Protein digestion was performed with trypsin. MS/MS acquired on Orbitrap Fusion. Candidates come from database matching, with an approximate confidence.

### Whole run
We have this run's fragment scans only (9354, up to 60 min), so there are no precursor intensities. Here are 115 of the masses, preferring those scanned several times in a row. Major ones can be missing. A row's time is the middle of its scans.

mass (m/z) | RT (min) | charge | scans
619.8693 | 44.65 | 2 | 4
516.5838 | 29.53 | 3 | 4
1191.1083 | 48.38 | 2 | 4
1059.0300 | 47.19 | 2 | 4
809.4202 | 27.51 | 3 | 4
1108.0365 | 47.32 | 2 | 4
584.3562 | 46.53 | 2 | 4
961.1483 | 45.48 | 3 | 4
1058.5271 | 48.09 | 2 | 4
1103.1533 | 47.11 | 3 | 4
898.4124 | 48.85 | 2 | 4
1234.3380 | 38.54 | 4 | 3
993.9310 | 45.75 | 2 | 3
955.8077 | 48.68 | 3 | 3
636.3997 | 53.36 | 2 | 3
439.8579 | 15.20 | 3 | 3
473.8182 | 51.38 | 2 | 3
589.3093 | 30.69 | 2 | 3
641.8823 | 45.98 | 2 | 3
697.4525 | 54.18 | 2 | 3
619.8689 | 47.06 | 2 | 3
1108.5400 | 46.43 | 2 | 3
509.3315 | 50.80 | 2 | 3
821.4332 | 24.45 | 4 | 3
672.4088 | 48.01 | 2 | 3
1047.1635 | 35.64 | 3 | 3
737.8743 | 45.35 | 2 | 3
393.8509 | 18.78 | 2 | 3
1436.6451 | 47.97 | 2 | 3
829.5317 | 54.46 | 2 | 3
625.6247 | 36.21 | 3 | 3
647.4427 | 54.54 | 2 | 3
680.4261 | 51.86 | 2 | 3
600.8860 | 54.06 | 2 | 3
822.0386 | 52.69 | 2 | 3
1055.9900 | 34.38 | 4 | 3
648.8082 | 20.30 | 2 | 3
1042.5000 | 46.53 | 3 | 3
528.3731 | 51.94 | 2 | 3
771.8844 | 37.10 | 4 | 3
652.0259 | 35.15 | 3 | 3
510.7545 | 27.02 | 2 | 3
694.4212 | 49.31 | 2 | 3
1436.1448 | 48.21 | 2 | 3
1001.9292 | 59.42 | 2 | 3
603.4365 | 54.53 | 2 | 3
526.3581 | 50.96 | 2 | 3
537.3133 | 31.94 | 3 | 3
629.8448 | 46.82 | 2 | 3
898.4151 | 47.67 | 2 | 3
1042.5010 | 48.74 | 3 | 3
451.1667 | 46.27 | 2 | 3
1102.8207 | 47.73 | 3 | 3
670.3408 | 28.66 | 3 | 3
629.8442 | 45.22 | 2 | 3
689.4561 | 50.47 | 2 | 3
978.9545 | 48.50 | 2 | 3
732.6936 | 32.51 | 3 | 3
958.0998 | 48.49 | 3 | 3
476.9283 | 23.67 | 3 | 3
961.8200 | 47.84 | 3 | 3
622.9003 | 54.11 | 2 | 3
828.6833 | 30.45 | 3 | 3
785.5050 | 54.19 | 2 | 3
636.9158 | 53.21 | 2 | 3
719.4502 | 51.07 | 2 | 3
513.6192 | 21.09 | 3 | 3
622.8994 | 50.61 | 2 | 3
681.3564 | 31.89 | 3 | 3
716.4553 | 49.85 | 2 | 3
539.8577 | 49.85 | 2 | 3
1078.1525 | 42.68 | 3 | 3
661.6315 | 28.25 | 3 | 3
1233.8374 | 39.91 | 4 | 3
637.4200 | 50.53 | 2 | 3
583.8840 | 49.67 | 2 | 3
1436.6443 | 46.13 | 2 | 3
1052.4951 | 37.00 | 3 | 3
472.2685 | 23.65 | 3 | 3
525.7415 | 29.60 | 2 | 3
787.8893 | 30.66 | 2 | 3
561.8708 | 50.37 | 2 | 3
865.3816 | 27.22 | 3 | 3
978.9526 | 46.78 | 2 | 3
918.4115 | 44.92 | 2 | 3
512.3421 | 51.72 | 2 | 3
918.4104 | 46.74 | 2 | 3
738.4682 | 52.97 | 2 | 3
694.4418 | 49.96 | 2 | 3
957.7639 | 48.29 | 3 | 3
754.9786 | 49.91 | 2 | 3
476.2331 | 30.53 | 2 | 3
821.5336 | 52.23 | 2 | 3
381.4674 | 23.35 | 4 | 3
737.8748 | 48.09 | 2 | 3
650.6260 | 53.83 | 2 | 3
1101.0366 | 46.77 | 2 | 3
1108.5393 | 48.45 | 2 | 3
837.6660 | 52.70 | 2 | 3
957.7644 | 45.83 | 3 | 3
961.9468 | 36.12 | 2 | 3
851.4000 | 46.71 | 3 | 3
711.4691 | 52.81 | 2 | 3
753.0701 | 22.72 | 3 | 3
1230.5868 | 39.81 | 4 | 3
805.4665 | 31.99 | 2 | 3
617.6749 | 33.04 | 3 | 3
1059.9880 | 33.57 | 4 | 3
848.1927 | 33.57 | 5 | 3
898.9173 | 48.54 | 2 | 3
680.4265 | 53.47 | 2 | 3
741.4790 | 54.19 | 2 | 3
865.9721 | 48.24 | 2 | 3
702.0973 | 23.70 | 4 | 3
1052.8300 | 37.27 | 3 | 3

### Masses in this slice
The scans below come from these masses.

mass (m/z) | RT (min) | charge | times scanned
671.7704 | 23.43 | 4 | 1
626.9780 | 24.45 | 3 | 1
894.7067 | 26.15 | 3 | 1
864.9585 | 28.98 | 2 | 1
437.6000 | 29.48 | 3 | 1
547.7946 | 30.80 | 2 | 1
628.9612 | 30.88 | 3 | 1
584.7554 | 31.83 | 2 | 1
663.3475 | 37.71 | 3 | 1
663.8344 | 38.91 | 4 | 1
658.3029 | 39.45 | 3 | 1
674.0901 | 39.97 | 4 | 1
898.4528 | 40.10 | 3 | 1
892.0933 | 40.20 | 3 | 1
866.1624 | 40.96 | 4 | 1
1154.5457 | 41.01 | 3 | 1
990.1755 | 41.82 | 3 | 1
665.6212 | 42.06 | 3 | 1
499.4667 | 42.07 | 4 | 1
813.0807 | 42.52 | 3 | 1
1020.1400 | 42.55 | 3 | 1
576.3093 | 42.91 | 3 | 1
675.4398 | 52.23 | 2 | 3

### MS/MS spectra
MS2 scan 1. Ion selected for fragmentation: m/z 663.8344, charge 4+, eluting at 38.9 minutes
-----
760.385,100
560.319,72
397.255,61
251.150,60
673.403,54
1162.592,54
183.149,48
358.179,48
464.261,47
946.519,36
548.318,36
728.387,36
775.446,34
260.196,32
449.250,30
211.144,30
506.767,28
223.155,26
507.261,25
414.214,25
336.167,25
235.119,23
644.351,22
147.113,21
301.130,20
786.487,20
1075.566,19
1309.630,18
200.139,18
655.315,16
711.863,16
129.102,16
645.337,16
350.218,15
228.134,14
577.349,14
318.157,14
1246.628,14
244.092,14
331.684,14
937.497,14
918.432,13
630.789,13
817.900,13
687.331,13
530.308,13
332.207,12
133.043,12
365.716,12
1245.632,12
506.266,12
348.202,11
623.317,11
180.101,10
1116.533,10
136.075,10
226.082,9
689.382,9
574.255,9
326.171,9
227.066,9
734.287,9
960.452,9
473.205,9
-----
Top candidate: TPHLVNLNEDPLM(ox)SEC(cam)LLYHIK
Confidence: confident, 99%
Matched peaks: y1 147.11, y2 260.20, y3 397.26, y4 560.32, y5 673.40, y6 786.49, y7 946.52, y8 1075.57, y9 1162.59, y10 1309.63, y10++ 655.32, y11++ 711.86, y12++ 760.39, y12+++ 507.26, y13++ 817.90, b3 336.17, b4 449.25, b5 548.32, b6++ 331.68, b7 775.45, y1-H2O 129.10, y10-CH4SO 1245.63, y10-CH4SO++ 623.32, y12-CH4SO++ 728.39, b3-H2O 318.16, b5-H2O 530.31, b6-H2O 644.35, b6-NH3 645.34, b10-NH3 1116.53, int(PL-CO) 183.15, int(NL-CO) 200.14, int(PL) 211.14, int(HL-CO) 223.16, int(NE-H2O) 226.08, int(NL) 228.13, int(PH) 235.12, int(NE) 244.09, int(HL) 251.15, int(YH) 301.13, int(DPL) 326.17, int(PHL) 348.20, int(HLV) 350.22, int(PLM(ox)) 358.18, int(LYH) 414.21, int(HLVN) 464.26, int(DPLM(ox)) 473.21, int(PLM(ox)SE) 574.26, int(PLM(ox)SEC(cam)) 734.29, Imm-C(cam) 133.04, Imm-Y 136.08, y10-CH4SO isotope 1246.63

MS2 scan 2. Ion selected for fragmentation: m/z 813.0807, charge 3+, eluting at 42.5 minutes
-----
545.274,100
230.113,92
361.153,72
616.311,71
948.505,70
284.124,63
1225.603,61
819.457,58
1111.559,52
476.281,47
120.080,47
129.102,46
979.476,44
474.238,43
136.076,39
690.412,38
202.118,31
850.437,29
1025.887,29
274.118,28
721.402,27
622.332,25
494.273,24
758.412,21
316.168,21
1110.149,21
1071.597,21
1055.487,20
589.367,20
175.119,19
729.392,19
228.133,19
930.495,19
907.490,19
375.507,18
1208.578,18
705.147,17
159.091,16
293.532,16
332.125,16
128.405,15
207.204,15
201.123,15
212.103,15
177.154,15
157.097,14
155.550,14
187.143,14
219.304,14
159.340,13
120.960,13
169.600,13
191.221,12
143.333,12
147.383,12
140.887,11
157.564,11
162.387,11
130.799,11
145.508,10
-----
Top candidate: no peptide assigned

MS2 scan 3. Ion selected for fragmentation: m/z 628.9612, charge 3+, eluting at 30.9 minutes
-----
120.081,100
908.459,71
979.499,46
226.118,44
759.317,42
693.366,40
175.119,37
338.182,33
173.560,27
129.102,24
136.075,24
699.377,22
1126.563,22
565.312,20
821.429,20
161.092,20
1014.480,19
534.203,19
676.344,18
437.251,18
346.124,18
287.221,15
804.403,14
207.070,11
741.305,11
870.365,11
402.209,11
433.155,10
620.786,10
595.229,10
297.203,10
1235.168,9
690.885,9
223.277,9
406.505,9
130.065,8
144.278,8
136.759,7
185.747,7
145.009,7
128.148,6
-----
Top candidate: TSTEDPQFASQQQVYR
Confidence: confident, 99%
Matched peaks: y1 175.12, y2 338.18, y3 437.25, y4 565.31, y5 693.37, y6 821.43, y7 908.46, y8 979.50, y9 1126.56, y11++ 676.34, b5 534.20, b7 759.32, y6-NH3 804.40, b7-H2O 741.31, a2 161.09, int(PQ) 226.12, int(TED) 346.12, int(STED) 433.16, Imm-F 120.08, Imm-Y 136.08

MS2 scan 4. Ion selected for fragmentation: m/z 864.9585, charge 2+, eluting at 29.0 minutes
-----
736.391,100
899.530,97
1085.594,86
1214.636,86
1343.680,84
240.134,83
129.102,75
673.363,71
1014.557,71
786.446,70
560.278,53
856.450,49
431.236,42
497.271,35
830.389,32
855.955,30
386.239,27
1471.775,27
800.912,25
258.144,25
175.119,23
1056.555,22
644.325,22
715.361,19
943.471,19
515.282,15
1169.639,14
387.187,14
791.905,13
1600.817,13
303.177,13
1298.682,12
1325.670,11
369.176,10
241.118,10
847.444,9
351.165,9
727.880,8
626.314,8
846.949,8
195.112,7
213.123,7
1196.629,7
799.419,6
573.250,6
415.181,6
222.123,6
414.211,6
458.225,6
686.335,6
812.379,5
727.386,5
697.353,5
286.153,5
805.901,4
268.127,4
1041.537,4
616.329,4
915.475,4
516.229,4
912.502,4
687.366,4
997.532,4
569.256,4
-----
Top candidate: KEKEEADLLLEQQR
Confidence: confident, 99%
Matched peaks: y1 175.12, y2 303.18, y3 431.24, y4 560.28, y5 673.36, y6 786.45, y7 899.53, y8 1014.56, y9 1085.59, y10 1214.64, y11 1343.68, y12 1471.78, y12++ 736.39, y13 1600.82, y13++ 800.91, b2 258.14, b3 386.24, b4 515.28, b5 644.33, b6 715.36, b7 830.39, b8 943.47, b9 1056.56, b10 1169.64, b11 1298.68, y2-NH3 286.15, y3-NH3 414.21, y8-NH3 997.53, y10-H2O 1196.63, y11-H2O 1325.67, y12-H2O++ 727.39, y12-NH3++ 727.88, y13-H2O++ 791.91, b2-H2O 240.13, b2-NH3 241.12, b4-H2O 497.27, b5-H2O 626.31, b6-H2O 697.35, b7-H2O 812.38, a5 616.33, a6 687.37, a8 915.48, p-H2O++ 855.96, p-NH3++ 856.45, int(EKE-H2O) 369.18, int(EKE) 387.19, int(KEEA) 458.23, int(EKEE) 516.23

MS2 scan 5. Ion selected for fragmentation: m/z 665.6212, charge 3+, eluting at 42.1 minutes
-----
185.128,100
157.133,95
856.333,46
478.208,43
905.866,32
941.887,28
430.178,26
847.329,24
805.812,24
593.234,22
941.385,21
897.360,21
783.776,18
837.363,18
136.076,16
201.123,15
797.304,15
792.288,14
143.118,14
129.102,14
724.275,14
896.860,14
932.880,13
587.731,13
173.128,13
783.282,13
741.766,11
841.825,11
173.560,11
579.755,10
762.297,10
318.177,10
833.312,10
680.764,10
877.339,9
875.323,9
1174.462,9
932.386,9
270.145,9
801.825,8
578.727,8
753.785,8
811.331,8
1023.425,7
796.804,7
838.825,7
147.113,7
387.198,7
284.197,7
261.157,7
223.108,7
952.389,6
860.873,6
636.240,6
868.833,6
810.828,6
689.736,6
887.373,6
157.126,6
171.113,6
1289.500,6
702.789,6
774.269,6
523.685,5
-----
Top candidate: unidentified

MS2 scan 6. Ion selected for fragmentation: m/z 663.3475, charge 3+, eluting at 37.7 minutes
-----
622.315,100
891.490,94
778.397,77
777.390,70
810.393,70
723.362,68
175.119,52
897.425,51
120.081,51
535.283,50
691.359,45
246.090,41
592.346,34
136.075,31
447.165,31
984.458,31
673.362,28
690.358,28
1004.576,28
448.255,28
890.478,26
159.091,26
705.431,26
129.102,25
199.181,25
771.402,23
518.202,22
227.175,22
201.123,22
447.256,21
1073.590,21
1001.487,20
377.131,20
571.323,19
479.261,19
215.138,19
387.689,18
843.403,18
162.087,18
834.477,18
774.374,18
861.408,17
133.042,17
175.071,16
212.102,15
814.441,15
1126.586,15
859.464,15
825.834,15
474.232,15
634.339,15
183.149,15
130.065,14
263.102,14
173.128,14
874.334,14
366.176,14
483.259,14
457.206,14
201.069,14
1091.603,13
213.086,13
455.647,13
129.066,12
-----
Top candidate: LIDHLLEGLSSSTSSSVSR
Confidence: confident, 99%
Matched peaks: y1 175.12, y4 448.26, y5 535.28, y6 622.32, y7 723.36, y8 810.39, y9 897.43, y10 984.46, b2 227.18, b4 479.26, b5 592.35, b6 705.43, b7 834.48, b8 891.49, b9 1004.58, b10 1091.60, b10-H2O 1073.59, a2 199.18, int(LS-CO) 173.13, int(SS) 175.07, int(LS) 201.12, int(IDH) 366.18

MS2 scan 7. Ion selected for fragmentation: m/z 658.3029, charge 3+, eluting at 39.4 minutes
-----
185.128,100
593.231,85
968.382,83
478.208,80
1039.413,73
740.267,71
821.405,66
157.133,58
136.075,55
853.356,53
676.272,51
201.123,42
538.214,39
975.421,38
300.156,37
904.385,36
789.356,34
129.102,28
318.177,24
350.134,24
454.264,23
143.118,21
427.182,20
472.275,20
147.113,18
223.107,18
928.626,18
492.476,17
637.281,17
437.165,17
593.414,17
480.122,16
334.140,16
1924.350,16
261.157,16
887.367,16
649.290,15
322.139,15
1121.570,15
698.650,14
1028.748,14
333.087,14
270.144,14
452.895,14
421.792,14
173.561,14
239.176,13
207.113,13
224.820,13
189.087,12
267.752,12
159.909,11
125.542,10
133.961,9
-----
Top candidate: LAVTSYADIADLM(ox)DC(cam)GNK
Confidence: confident, 99%
Matched peaks: y1 147.11, y2 261.16, y3 318.18, y4 478.21, y5 593.23, y6 740.27, y7 853.36, y7++ 427.18, y8 968.38, y9 1039.41, b2 185.13, b5 472.28, b8 821.41, y1-H2O 129.10, y6-CH4SO 676.27, y7-CH4SO 789.36, y8-CH4SO 904.39, y9-CH4SO 975.42, b5-H2O 454.26, a2 157.13, int(TS) 189.09, int(VT) 201.12, int(ADI) 300.16, int(SYA) 322.14, int(DC(cam)G) 333.09, int(YAD) 350.13, int(SYAD) 437.17, int(M(ox)DC(cam)G) 480.12, Imm-Y 136.08

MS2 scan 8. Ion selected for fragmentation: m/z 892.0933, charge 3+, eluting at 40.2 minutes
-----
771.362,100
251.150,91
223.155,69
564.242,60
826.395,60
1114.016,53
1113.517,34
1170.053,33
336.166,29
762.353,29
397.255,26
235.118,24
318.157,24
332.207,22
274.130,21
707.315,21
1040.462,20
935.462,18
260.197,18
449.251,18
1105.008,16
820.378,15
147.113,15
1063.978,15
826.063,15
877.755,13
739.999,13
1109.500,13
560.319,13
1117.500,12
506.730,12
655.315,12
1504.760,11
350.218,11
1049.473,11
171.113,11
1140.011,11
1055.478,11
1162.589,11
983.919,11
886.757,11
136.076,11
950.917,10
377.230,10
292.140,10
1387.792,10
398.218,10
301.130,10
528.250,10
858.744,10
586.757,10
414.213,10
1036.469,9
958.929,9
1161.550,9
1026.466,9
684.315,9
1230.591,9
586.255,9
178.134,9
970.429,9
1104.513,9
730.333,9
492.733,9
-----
Top candidate: TPHLVNLNEDPLMSEC(cam)LLYHIK plus a calcium ion in place of two protons (+37.947 Da), site not determined
Confidence: possible, 40%
Matched peaks: y1 147.11, y2 260.20, y3 397.26, y4 560.32, y12++ 771.36, y17++ 1063.98, y19++ 1170.05, y20+++ 826.06, b3 336.17, b4 449.25, y12-H2O++ 762.35, y18-H2O++ 1104.51, y18-NH3++ 1105.01, y19-NH3++ 1161.55, b3-H2O 318.16, b18-NH3++ 1049.47, a2 171.11, int(HLV) 350.22, int(LYH) 414.21, Imm-Y 136.08

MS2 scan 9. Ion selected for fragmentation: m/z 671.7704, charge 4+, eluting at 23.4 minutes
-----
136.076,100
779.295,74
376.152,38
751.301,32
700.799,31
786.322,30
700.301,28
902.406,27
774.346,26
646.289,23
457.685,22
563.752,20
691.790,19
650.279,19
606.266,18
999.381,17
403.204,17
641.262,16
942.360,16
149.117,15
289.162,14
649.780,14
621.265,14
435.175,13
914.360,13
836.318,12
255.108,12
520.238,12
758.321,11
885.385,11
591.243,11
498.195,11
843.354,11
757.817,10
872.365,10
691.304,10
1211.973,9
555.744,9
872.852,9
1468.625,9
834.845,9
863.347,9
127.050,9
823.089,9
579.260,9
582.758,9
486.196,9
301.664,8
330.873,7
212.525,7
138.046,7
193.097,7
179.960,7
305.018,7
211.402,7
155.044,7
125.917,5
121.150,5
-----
Top candidate: GDDRDGYYGNGDTGDSHQQNENGGR
Confidence: confident, 99%
Matched peaks: y3 289.16, y4 403.20, y6 646.29, y7 774.35, y8 902.41, y9++ 520.24, y10++ 563.75, y11++ 621.27, y12++ 649.78, y13++ 700.30, y14++ 757.82, y15++ 786.32, y16++ 843.35, b7 779.30, b8 942.36, b9 999.38, y8-NH3 885.39, y12-NH3++ 641.26, y13-H2O++ 691.30, y13-NH3++ 691.79, y17-NH3++ 863.35, b2-H2O 155.04, a7 751.30, a8 914.36, int(QNEN) 486.20, int(YYGN) 498.20, Imm-Y 136.08, y12++ isotope 650.28, y13++ isotope 700.80, y14++ isotope 758.32

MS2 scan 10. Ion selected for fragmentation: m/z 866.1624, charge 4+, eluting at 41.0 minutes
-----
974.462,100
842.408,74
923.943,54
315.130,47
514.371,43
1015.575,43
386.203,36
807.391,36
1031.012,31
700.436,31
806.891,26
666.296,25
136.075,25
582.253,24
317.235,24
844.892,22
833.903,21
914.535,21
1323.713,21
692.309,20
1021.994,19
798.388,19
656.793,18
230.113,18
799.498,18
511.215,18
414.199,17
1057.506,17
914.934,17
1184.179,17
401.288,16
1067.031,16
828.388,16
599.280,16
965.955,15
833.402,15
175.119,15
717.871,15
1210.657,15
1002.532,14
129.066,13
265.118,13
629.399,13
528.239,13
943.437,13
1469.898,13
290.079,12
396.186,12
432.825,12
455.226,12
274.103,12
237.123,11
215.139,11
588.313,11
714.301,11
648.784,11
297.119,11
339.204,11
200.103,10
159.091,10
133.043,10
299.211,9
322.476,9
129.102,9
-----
Top candidate: AGADVNAQTQTGDTALTYAC(cam)ENGHTDVADLLLR
Confidence: confident, 99%
Matched peaks: y1 175.12, y3 401.29, y4 514.37, y5 629.40, y6 700.44, y7 799.50, y8 914.54, y9 1015.58, y12 1323.71, y14++ 806.89, y15++ 842.41, y16++ 923.94, y17++ 974.46, y18++ 1031.01, b2 129.07, b3 200.10, b4 315.13, b5 414.20, b6 528.24, b7 599.28, b9 828.39, b11 1057.51, y13-H2O++ 717.87, y14-NH3++ 798.39, y15-H2O++ 833.40, y15-NH3++ 833.90, y16-H2O++ 914.93, y17-NH3++ 965.96, y18-H2O++ 1021.99, b4-H2O 297.12, b5-H2O 396.19, b6-NH3 511.22, b7-NH3 582.25, a5 386.20, int(LT) 215.14, int(QT) 230.11, int(TY-CO) 237.12, int(TY) 265.12, int(TGD) 274.10, int(C(cam)E) 290.08, Imm-C(cam) 133.04, Imm-Y 136.08, y14++ isotope 807.39

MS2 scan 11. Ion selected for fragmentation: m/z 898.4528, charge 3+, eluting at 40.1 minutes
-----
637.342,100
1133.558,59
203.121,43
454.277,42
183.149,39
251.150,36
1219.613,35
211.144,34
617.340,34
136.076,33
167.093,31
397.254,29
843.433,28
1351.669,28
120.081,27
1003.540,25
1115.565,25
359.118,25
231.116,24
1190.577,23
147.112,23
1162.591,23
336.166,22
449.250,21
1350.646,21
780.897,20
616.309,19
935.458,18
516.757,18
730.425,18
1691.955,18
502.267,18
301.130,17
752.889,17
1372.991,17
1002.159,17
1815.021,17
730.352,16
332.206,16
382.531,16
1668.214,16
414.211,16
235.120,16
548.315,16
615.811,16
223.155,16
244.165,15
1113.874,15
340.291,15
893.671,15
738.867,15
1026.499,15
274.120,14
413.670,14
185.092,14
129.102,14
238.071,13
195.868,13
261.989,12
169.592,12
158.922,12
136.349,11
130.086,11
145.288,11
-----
Relative to scan 1, the neutral mass is about 41.03 Da heavier. Shared peaks include that scan's b3, b4, b5 and y1. Shifted by that mass, divided by the ion's charge: scan 1's y10 to 1350.65, y12++ to 780.90.
Top candidate: TPHLVNLNEDPLMSEC(cam)LLYH(cam)IK
Confidence: likely, 70%
Matched peaks: y1 147.11, y3 454.28, y4 617.34, y5 730.43, y7 1003.54, y7++ 502.27, y9 1219.61, y10 1350.65, y12++ 780.90, b3 336.17, b4 449.25, b5 548.32, b10 1133.56, b11++ 615.81, y1-H2O 129.10, y1-NH3 130.09, int(NED) 359.12, Imm-Y 136.08, b11++ isotope 616.31

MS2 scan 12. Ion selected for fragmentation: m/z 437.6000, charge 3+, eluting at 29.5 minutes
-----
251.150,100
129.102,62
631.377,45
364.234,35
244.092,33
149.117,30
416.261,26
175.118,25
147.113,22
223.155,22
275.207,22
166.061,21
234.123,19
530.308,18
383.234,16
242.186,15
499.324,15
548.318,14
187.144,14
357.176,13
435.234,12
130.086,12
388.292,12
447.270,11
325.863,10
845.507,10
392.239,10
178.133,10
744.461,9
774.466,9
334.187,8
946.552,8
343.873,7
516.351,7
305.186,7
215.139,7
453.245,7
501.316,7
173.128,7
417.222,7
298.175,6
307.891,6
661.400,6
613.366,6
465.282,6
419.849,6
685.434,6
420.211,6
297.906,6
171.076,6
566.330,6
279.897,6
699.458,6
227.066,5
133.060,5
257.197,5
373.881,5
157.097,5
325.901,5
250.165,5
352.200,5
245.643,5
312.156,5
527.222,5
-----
Top candidate: LHITTIDQLKK via the M+1 peak
Confidence: confident, 99%
Matched peaks: y1 147.11, y2 275.21, y3 388.29, y4 516.35, y5 631.38, y6 744.46, y7 845.51, y8 946.55, b2 251.15, b3 364.23, b4 465.28, b5 566.33, y1-H2O 129.10, y1-NH3 130.09, y2-H2O 257.20, y4-NH3 499.32, y4-NH3++ 250.17, y5-H2O 613.37, b4-H2O 447.27, b5-H2O 548.32, b6-H2O 661.40, b8-NH3++ 453.25, a2 223.16, int(IT-CO) 187.14, int(IT) 215.14, int(LK) 242.19, int(DQ) 244.09, int(HIT-H2O) 334.19, int(HIT) 352.20, int(IDQ) 357.18

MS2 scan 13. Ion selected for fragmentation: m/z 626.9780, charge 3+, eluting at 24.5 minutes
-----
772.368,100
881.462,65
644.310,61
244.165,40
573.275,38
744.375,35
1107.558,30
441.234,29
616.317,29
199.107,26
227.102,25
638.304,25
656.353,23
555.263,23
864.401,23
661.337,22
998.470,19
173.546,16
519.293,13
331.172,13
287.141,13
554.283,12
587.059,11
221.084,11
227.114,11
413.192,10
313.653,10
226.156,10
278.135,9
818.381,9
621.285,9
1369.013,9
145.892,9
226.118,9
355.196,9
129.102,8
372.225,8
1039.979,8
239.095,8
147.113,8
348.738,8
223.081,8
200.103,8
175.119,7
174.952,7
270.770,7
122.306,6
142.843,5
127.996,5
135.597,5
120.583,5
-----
Top candidate: none found

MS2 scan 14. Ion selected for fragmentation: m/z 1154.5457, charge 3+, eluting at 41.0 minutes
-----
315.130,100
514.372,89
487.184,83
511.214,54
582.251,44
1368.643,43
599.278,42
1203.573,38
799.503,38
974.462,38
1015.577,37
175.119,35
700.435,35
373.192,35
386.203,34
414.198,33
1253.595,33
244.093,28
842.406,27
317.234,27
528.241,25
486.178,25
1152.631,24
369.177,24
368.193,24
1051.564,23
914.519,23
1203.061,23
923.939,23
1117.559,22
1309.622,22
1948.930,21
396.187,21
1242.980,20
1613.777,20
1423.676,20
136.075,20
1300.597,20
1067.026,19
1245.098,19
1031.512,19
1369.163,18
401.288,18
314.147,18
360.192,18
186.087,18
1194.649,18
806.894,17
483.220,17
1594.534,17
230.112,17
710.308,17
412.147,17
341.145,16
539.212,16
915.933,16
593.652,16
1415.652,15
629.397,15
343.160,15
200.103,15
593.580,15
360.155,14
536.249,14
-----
The same neutral mass as scan 10, in a different charge state and at about the same time. The peaks in common include scan 10's y5, y6, y7, y9, y14++, y15++, y16++ and y17++.
Top candidate: AGADVNAQTQTGDTALTYAC(cam)ENGHTDVADLLLR
Confidence: confident, 99%
Matched peaks: y1 175.12, y3 401.29, y4 514.37, y5 629.40, y6 700.44, y7 799.50, y9 1015.58, y10 1152.63, y14++ 806.89, y15++ 842.41, y16++ 923.94, y17++ 974.46, y23++ 1253.60, b3 200.10, b4 315.13, b5 414.20, b6 528.24, b7 599.28, y26-NH3++ 1423.68, b5-H2O 396.19, b6-NH3 511.21, b7-NH3 582.25, b8-NH3 710.31, a5 386.20, int(NA) 186.09, int(QT) 230.11, int(EN) 244.09, int(NAQ) 314.15, int(GADV) 343.16, Imm-Y 136.08

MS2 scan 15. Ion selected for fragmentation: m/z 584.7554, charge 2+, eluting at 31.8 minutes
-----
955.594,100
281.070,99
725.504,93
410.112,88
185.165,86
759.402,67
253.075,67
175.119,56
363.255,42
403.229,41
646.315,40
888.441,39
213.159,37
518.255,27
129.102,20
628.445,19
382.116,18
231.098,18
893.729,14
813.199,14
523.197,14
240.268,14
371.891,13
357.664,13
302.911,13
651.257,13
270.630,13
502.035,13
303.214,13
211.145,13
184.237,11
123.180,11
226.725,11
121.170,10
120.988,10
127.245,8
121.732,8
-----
Top candidate: C(pyrocam)HELQDIDR
Confidence: likely, 75%
Matched peaks: y1 175.12, y3 403.23, y4 518.26, y5 646.32, y6 759.40, y7 888.44, b2 281.07, b3 410.11, b4 523.20, b5 651.26, a2 253.08, a3 382.12

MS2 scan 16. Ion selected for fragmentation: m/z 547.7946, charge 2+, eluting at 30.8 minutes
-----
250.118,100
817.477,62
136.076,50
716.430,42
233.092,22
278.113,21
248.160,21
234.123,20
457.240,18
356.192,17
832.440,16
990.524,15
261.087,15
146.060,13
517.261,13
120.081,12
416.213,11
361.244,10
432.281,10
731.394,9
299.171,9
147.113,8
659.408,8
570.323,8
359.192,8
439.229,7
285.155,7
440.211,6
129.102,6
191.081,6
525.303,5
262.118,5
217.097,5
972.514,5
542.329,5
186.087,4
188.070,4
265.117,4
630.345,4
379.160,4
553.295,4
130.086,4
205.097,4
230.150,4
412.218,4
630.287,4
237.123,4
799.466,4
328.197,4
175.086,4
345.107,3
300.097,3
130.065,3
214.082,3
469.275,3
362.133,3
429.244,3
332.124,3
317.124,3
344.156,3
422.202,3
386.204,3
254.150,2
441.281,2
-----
Top candidate: NYTGINAITK
Confidence: confident, 99%
Matched peaks: y1 147.11, y2 248.16, y3 361.24, y4 432.28, y6 659.41, y7 716.43, y8 817.48, b2 278.11, b3 379.16, y1-H2O 129.10, y1-NH3 130.09, y2-H2O 230.15, y8-H2O 799.47, b2-NH3 261.09, b3-NH3 362.13, a2 250.12, int(NA) 186.09, int(YT-CO) 237.12, int(YT) 265.12, int(GIN) 285.16, int(INA) 299.17, int(GINA) 356.19, int(TGIN) 386.20, Imm-Y 136.08

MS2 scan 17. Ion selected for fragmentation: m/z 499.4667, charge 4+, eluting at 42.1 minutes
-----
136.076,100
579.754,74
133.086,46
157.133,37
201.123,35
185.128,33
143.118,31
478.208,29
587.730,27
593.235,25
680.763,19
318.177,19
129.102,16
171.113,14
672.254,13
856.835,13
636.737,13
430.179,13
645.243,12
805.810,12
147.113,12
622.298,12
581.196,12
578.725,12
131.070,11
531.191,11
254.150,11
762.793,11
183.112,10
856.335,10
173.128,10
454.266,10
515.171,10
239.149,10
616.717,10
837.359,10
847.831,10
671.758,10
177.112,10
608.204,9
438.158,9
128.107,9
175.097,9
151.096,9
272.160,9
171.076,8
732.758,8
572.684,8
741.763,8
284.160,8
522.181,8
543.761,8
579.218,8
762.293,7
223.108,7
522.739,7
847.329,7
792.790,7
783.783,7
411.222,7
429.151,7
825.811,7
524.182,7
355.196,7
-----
Compared with scan 7, the neutral mass is about 21.95 Da heavier. Shared peaks include scan 7's b2, y1, y3, y4 and y5.
Top candidate: LAVTSYADIADLMDC(cam)GNK + a calcium ion in place of two protons (+37.947 Da) (site open)
Confidence: probable, 90%
Matched peaks: y1 147.11, y3 318.18, y4 478.21, y5 593.24, y7 837.36, y9++ 531.19, y10++ 587.73, y11++ 645.24, y12++ 680.76, y13++ 762.29, y14++ 805.81, y15++ 856.34, b2 185.13, y1-H2O 129.10, y9-H2O++ 522.18, y10-H2O++ 578.73, y10-NH3++ 579.22, y11-NH3++ 636.74, y12-H2O++ 671.76, y12-NH3++ 672.25, y15-H2O++ 847.33, b5-H2O 454.27, a2 157.13, int(AV-CO) 143.12, int(AV) 171.11, int(VT-CO) 173.13, int(VT-H2O) 183.11, int(VT) 201.12, int(AVT-H2O) 254.15, int(AVT) 272.16, Imm-Y 136.08, y13++ isotope 762.79, y15-H2O++ isotope 847.83, y15++ isotope 856.84

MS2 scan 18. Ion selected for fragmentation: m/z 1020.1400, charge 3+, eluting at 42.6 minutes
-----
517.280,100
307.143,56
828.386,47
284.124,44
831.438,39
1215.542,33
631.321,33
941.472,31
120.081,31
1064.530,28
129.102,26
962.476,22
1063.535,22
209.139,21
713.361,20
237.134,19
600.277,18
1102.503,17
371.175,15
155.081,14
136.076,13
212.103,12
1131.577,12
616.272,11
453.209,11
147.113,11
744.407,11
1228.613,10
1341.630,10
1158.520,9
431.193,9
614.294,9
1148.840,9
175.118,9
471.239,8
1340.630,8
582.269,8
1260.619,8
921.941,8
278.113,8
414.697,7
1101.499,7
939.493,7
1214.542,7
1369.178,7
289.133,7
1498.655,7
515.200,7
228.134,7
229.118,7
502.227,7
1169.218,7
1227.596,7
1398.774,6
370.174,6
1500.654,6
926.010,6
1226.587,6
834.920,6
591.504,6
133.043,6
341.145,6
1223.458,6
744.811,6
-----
Top candidate: HVDTFLDLC(cam)GGPGEFANYTMSLNPLC(cam)K via the M+2 peak
Confidence: confident, 99%
Matched peaks: y1 147.11, y2 307.14, y4 517.28, y5 631.32, y6 744.41, y7 831.44, y8 962.48, y9 1063.54, y10 1226.59, y11 1340.63, b2 237.13, b4 453.21, b5 600.28, b6 713.36, b7 828.39, b7++ 414.70, b8 941.47, b8++ 471.24, b9 1101.50, b10 1158.52, b11 1215.54, b14 1498.66, y1-H2O 129.10, y2-H2O 289.13, y5-NH3 614.29, b5-H2O 582.27, a2 209.14, int(GP) 155.08, int(NP) 212.10, int(LN) 228.13, int(LD) 229.12, int(NY) 278.11, int(PGE) 284.12, int(GPGE) 341.15, int(PLC(cam)) 371.18, int(PGEF) 431.19, int(PGEFA) 502.23, int(PGEFAN) 616.27, Imm-F 120.08, Imm-C(cam) 133.04, Imm-Y 136.08, y9 isotope 1064.53, b9 isotope 1102.50, y10 isotope 1227.60, y11 isotope 1341.63

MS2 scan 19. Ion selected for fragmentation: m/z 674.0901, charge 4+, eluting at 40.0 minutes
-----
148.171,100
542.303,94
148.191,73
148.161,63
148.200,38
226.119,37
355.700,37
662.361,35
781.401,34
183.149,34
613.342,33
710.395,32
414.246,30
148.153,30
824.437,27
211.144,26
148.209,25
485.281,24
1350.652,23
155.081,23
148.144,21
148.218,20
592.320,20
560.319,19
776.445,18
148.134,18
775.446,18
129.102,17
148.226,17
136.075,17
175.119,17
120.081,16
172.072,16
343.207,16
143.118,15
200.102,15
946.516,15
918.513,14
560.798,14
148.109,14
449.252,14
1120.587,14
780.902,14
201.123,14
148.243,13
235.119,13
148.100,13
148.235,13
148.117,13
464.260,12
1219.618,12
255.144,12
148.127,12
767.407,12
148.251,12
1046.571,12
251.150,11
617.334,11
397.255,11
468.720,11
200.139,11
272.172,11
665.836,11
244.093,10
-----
Top candidate: TPHLVNLNEDPLMSE(cam)C(cam)LLYHIK
Confidence: possible, 40%
Matched peaks: y3 397.26, y4 560.32, y7 946.52, y9 1219.62, y10 1350.65, y12++ 780.90, b4 449.25, b6 662.36, b7 775.45, y1-H2O 129.10, Imm-Y 136.08

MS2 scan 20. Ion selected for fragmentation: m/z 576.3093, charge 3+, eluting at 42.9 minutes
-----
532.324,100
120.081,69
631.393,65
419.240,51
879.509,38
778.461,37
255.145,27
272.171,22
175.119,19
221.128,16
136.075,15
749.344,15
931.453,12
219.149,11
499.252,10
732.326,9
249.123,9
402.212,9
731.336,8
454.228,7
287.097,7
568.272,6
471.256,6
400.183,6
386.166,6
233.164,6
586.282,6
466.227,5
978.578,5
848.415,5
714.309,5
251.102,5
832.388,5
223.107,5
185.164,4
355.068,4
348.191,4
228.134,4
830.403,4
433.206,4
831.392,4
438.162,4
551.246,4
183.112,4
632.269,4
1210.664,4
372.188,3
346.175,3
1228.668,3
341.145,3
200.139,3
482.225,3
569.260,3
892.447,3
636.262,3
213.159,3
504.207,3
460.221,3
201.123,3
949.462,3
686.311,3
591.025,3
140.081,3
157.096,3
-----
Top candidate: VGDNISYVTFVLFPR
Confidence: confident, 99%
Matched peaks: y1 175.12, y2 272.17, y3 419.24, y4 532.32, y5 631.39, y6 778.46, y7 879.51, y8 978.58, y10 1228.67, b2 157.10, b4 386.17, b5 499.25, b6 586.28, b7 749.34, b8 848.42, b9 949.46, y2-NH3 255.15, y3-NH3 402.21, y10-H2O 1210.66, b5-NH3 482.23, b6-H2O 568.27, b6-NH3 569.26, b7-H2O 731.34, b7-NH3 732.33, b8-H2O 830.40, b8-NH3 831.39, b9-H2O 931.45, a5 471.26, int(IS-H2O) 183.11, int(VL-CO) 185.16, int(NI-CO) 200.14, int(IS) 201.12, int(VL) 213.16, int(TF-CO) 221.13, int(SY-CO) 223.11, int(NI) 228.13, int(TF) 249.12, int(SY) 251.10, int(GDN) 287.10, int(VTF) 348.19, int(GDNI) 400.18, Imm-F 120.08, Imm-Y 136.08

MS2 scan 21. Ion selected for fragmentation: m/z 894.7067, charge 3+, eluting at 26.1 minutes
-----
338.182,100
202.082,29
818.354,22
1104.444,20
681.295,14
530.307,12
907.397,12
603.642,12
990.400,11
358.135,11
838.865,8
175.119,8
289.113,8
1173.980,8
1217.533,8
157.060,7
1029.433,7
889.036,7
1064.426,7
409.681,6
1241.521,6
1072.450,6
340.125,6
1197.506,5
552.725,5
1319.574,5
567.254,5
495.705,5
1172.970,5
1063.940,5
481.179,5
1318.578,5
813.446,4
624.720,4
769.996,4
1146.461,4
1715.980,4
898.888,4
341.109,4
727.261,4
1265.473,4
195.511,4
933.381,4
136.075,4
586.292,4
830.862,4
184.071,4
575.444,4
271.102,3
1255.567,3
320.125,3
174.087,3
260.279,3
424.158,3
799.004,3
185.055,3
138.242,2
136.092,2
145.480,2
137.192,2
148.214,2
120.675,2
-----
Top candidate: SNSSYSNEHGSDVTLNGDHNNDYR
Confidence: confident, 99%
Matched peaks: y1 175.12, y2 338.18, y4 567.25, y5 681.30, y6 818.35, y6++ 409.68, y7 933.38, y8 990.40, y8++ 495.71, y9 1104.44, y9++ 552.73, y10 1217.53, y11 1318.58, y15++ 838.87, y16++ 907.40, y19++ 1072.45, y21++ 1197.51, b2 202.08, b3 289.11, b12 1265.47, b22++ 1172.97, y16-NH3++ 898.89, y19-NH3++ 1063.94, b2-H2O 184.07, b2-NH3 185.06, b3-H2O 271.10, b4-H2O 358.14, b12-NH3++ 624.72, a2 174.09, p-NH3+++ 889.04, int(NGDH) 424.16, int(DHNN) 481.18, Imm-Y 136.08, y11 isotope 1319.57

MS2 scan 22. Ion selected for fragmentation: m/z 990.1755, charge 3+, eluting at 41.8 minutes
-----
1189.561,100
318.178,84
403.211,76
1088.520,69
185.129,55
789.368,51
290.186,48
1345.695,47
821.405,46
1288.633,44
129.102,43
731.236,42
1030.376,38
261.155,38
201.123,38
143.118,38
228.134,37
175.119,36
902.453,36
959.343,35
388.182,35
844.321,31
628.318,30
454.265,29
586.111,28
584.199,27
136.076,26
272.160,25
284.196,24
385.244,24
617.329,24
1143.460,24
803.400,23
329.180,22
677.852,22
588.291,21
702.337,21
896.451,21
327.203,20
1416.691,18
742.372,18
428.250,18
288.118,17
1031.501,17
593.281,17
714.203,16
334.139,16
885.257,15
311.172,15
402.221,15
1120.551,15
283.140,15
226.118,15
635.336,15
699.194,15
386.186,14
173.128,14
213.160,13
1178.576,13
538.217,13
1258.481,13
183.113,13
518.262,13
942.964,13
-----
Top candidate: ISQVDAQATLGNGVVVQVTGELSNGGAPMR
Confidence: confident, 99%
Matched peaks: y1 175.12, y3 403.21, y6 588.29, y7 702.34, y8 789.37, y9 902.45, y10 1031.50, y11 1088.52, y12 1189.56, y13 1288.63, y14 1416.69, b2 201.12, b3 329.18, b4 428.25, b7 742.37, y3-NH3 386.19, b2-H2O 183.11, b3-H2O 311.17, b9-H2O 896.45, a2 173.13, int(GAP) 226.12, int(TLG) 272.16, int(GGAP) 283.14, int(TGE) 288.12, int(VVQ) 327.20

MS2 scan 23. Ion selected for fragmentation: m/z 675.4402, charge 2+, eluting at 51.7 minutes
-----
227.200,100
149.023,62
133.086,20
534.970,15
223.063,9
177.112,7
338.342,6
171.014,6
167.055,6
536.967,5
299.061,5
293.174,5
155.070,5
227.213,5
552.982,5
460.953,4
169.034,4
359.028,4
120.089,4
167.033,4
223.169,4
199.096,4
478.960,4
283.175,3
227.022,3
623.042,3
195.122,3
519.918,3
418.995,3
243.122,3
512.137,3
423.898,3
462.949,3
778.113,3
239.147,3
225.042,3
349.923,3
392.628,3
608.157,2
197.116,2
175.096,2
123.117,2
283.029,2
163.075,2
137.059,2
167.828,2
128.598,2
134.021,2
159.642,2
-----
Top candidate: no reliable match

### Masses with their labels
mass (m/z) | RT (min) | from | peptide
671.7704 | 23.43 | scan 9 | GDDRDGYYGNGDTGDSHQQNENGGR
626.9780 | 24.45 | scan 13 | unassigned
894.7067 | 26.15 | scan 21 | SNSSYSNEHGSDVTLNGDHNNDYR
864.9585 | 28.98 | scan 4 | KEKEEADLLLEQQR
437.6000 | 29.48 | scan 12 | LHITTIDQLKK via the M+1 peak
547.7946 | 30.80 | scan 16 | NYTGINAITK
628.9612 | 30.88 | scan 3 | TSTEDPQFASQQQVYR
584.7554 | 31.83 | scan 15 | C(pyrocam)HELQDIDR (uncertain)
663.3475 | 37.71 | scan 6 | LIDHLLEGLSSSTSSSVSR
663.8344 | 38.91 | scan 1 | TPHLVNLNEDPLM(ox)SEC(cam)LLYHIK
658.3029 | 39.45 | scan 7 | LAVTSYADIADLM(ox)DC(cam)GNK
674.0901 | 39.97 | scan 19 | TPHLVNLNEDPLMSE(cam)C(cam)LLYHIK (only a guess)
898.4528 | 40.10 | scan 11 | TPHLVNLNEDPLMSEC(cam)LLYH(cam)IK (uncertain)
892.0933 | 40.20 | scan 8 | TPHLVNLNEDPLMSEC(cam)LLYHIK with a calcium ion in place of two protons (+37.947 Da); the site is not settled (only a guess)
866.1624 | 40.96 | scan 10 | AGADVNAQTQTGDTALTYAC(cam)ENGHTDVADLLLR
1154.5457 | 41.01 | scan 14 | AGADVNAQTQTGDTALTYAC(cam)ENGHTDVADLLLR
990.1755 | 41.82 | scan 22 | ISQVDAQATLGNGVVVQVTGELSNGGAPMR
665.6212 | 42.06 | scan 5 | unassigned
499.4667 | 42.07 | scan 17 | LAVTSYADIADLMDC(cam)GNK with a calcium ion in place of two protons (+37.947 Da) (unlocalised)
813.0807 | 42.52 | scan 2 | unassigned
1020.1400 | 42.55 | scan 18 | HVDTFLDLC(cam)GGPGEFANYTMSLNPLC(cam)K via the M+2 peak
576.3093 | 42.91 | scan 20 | VGDNISYVTFVLFPR
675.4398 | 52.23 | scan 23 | unassigned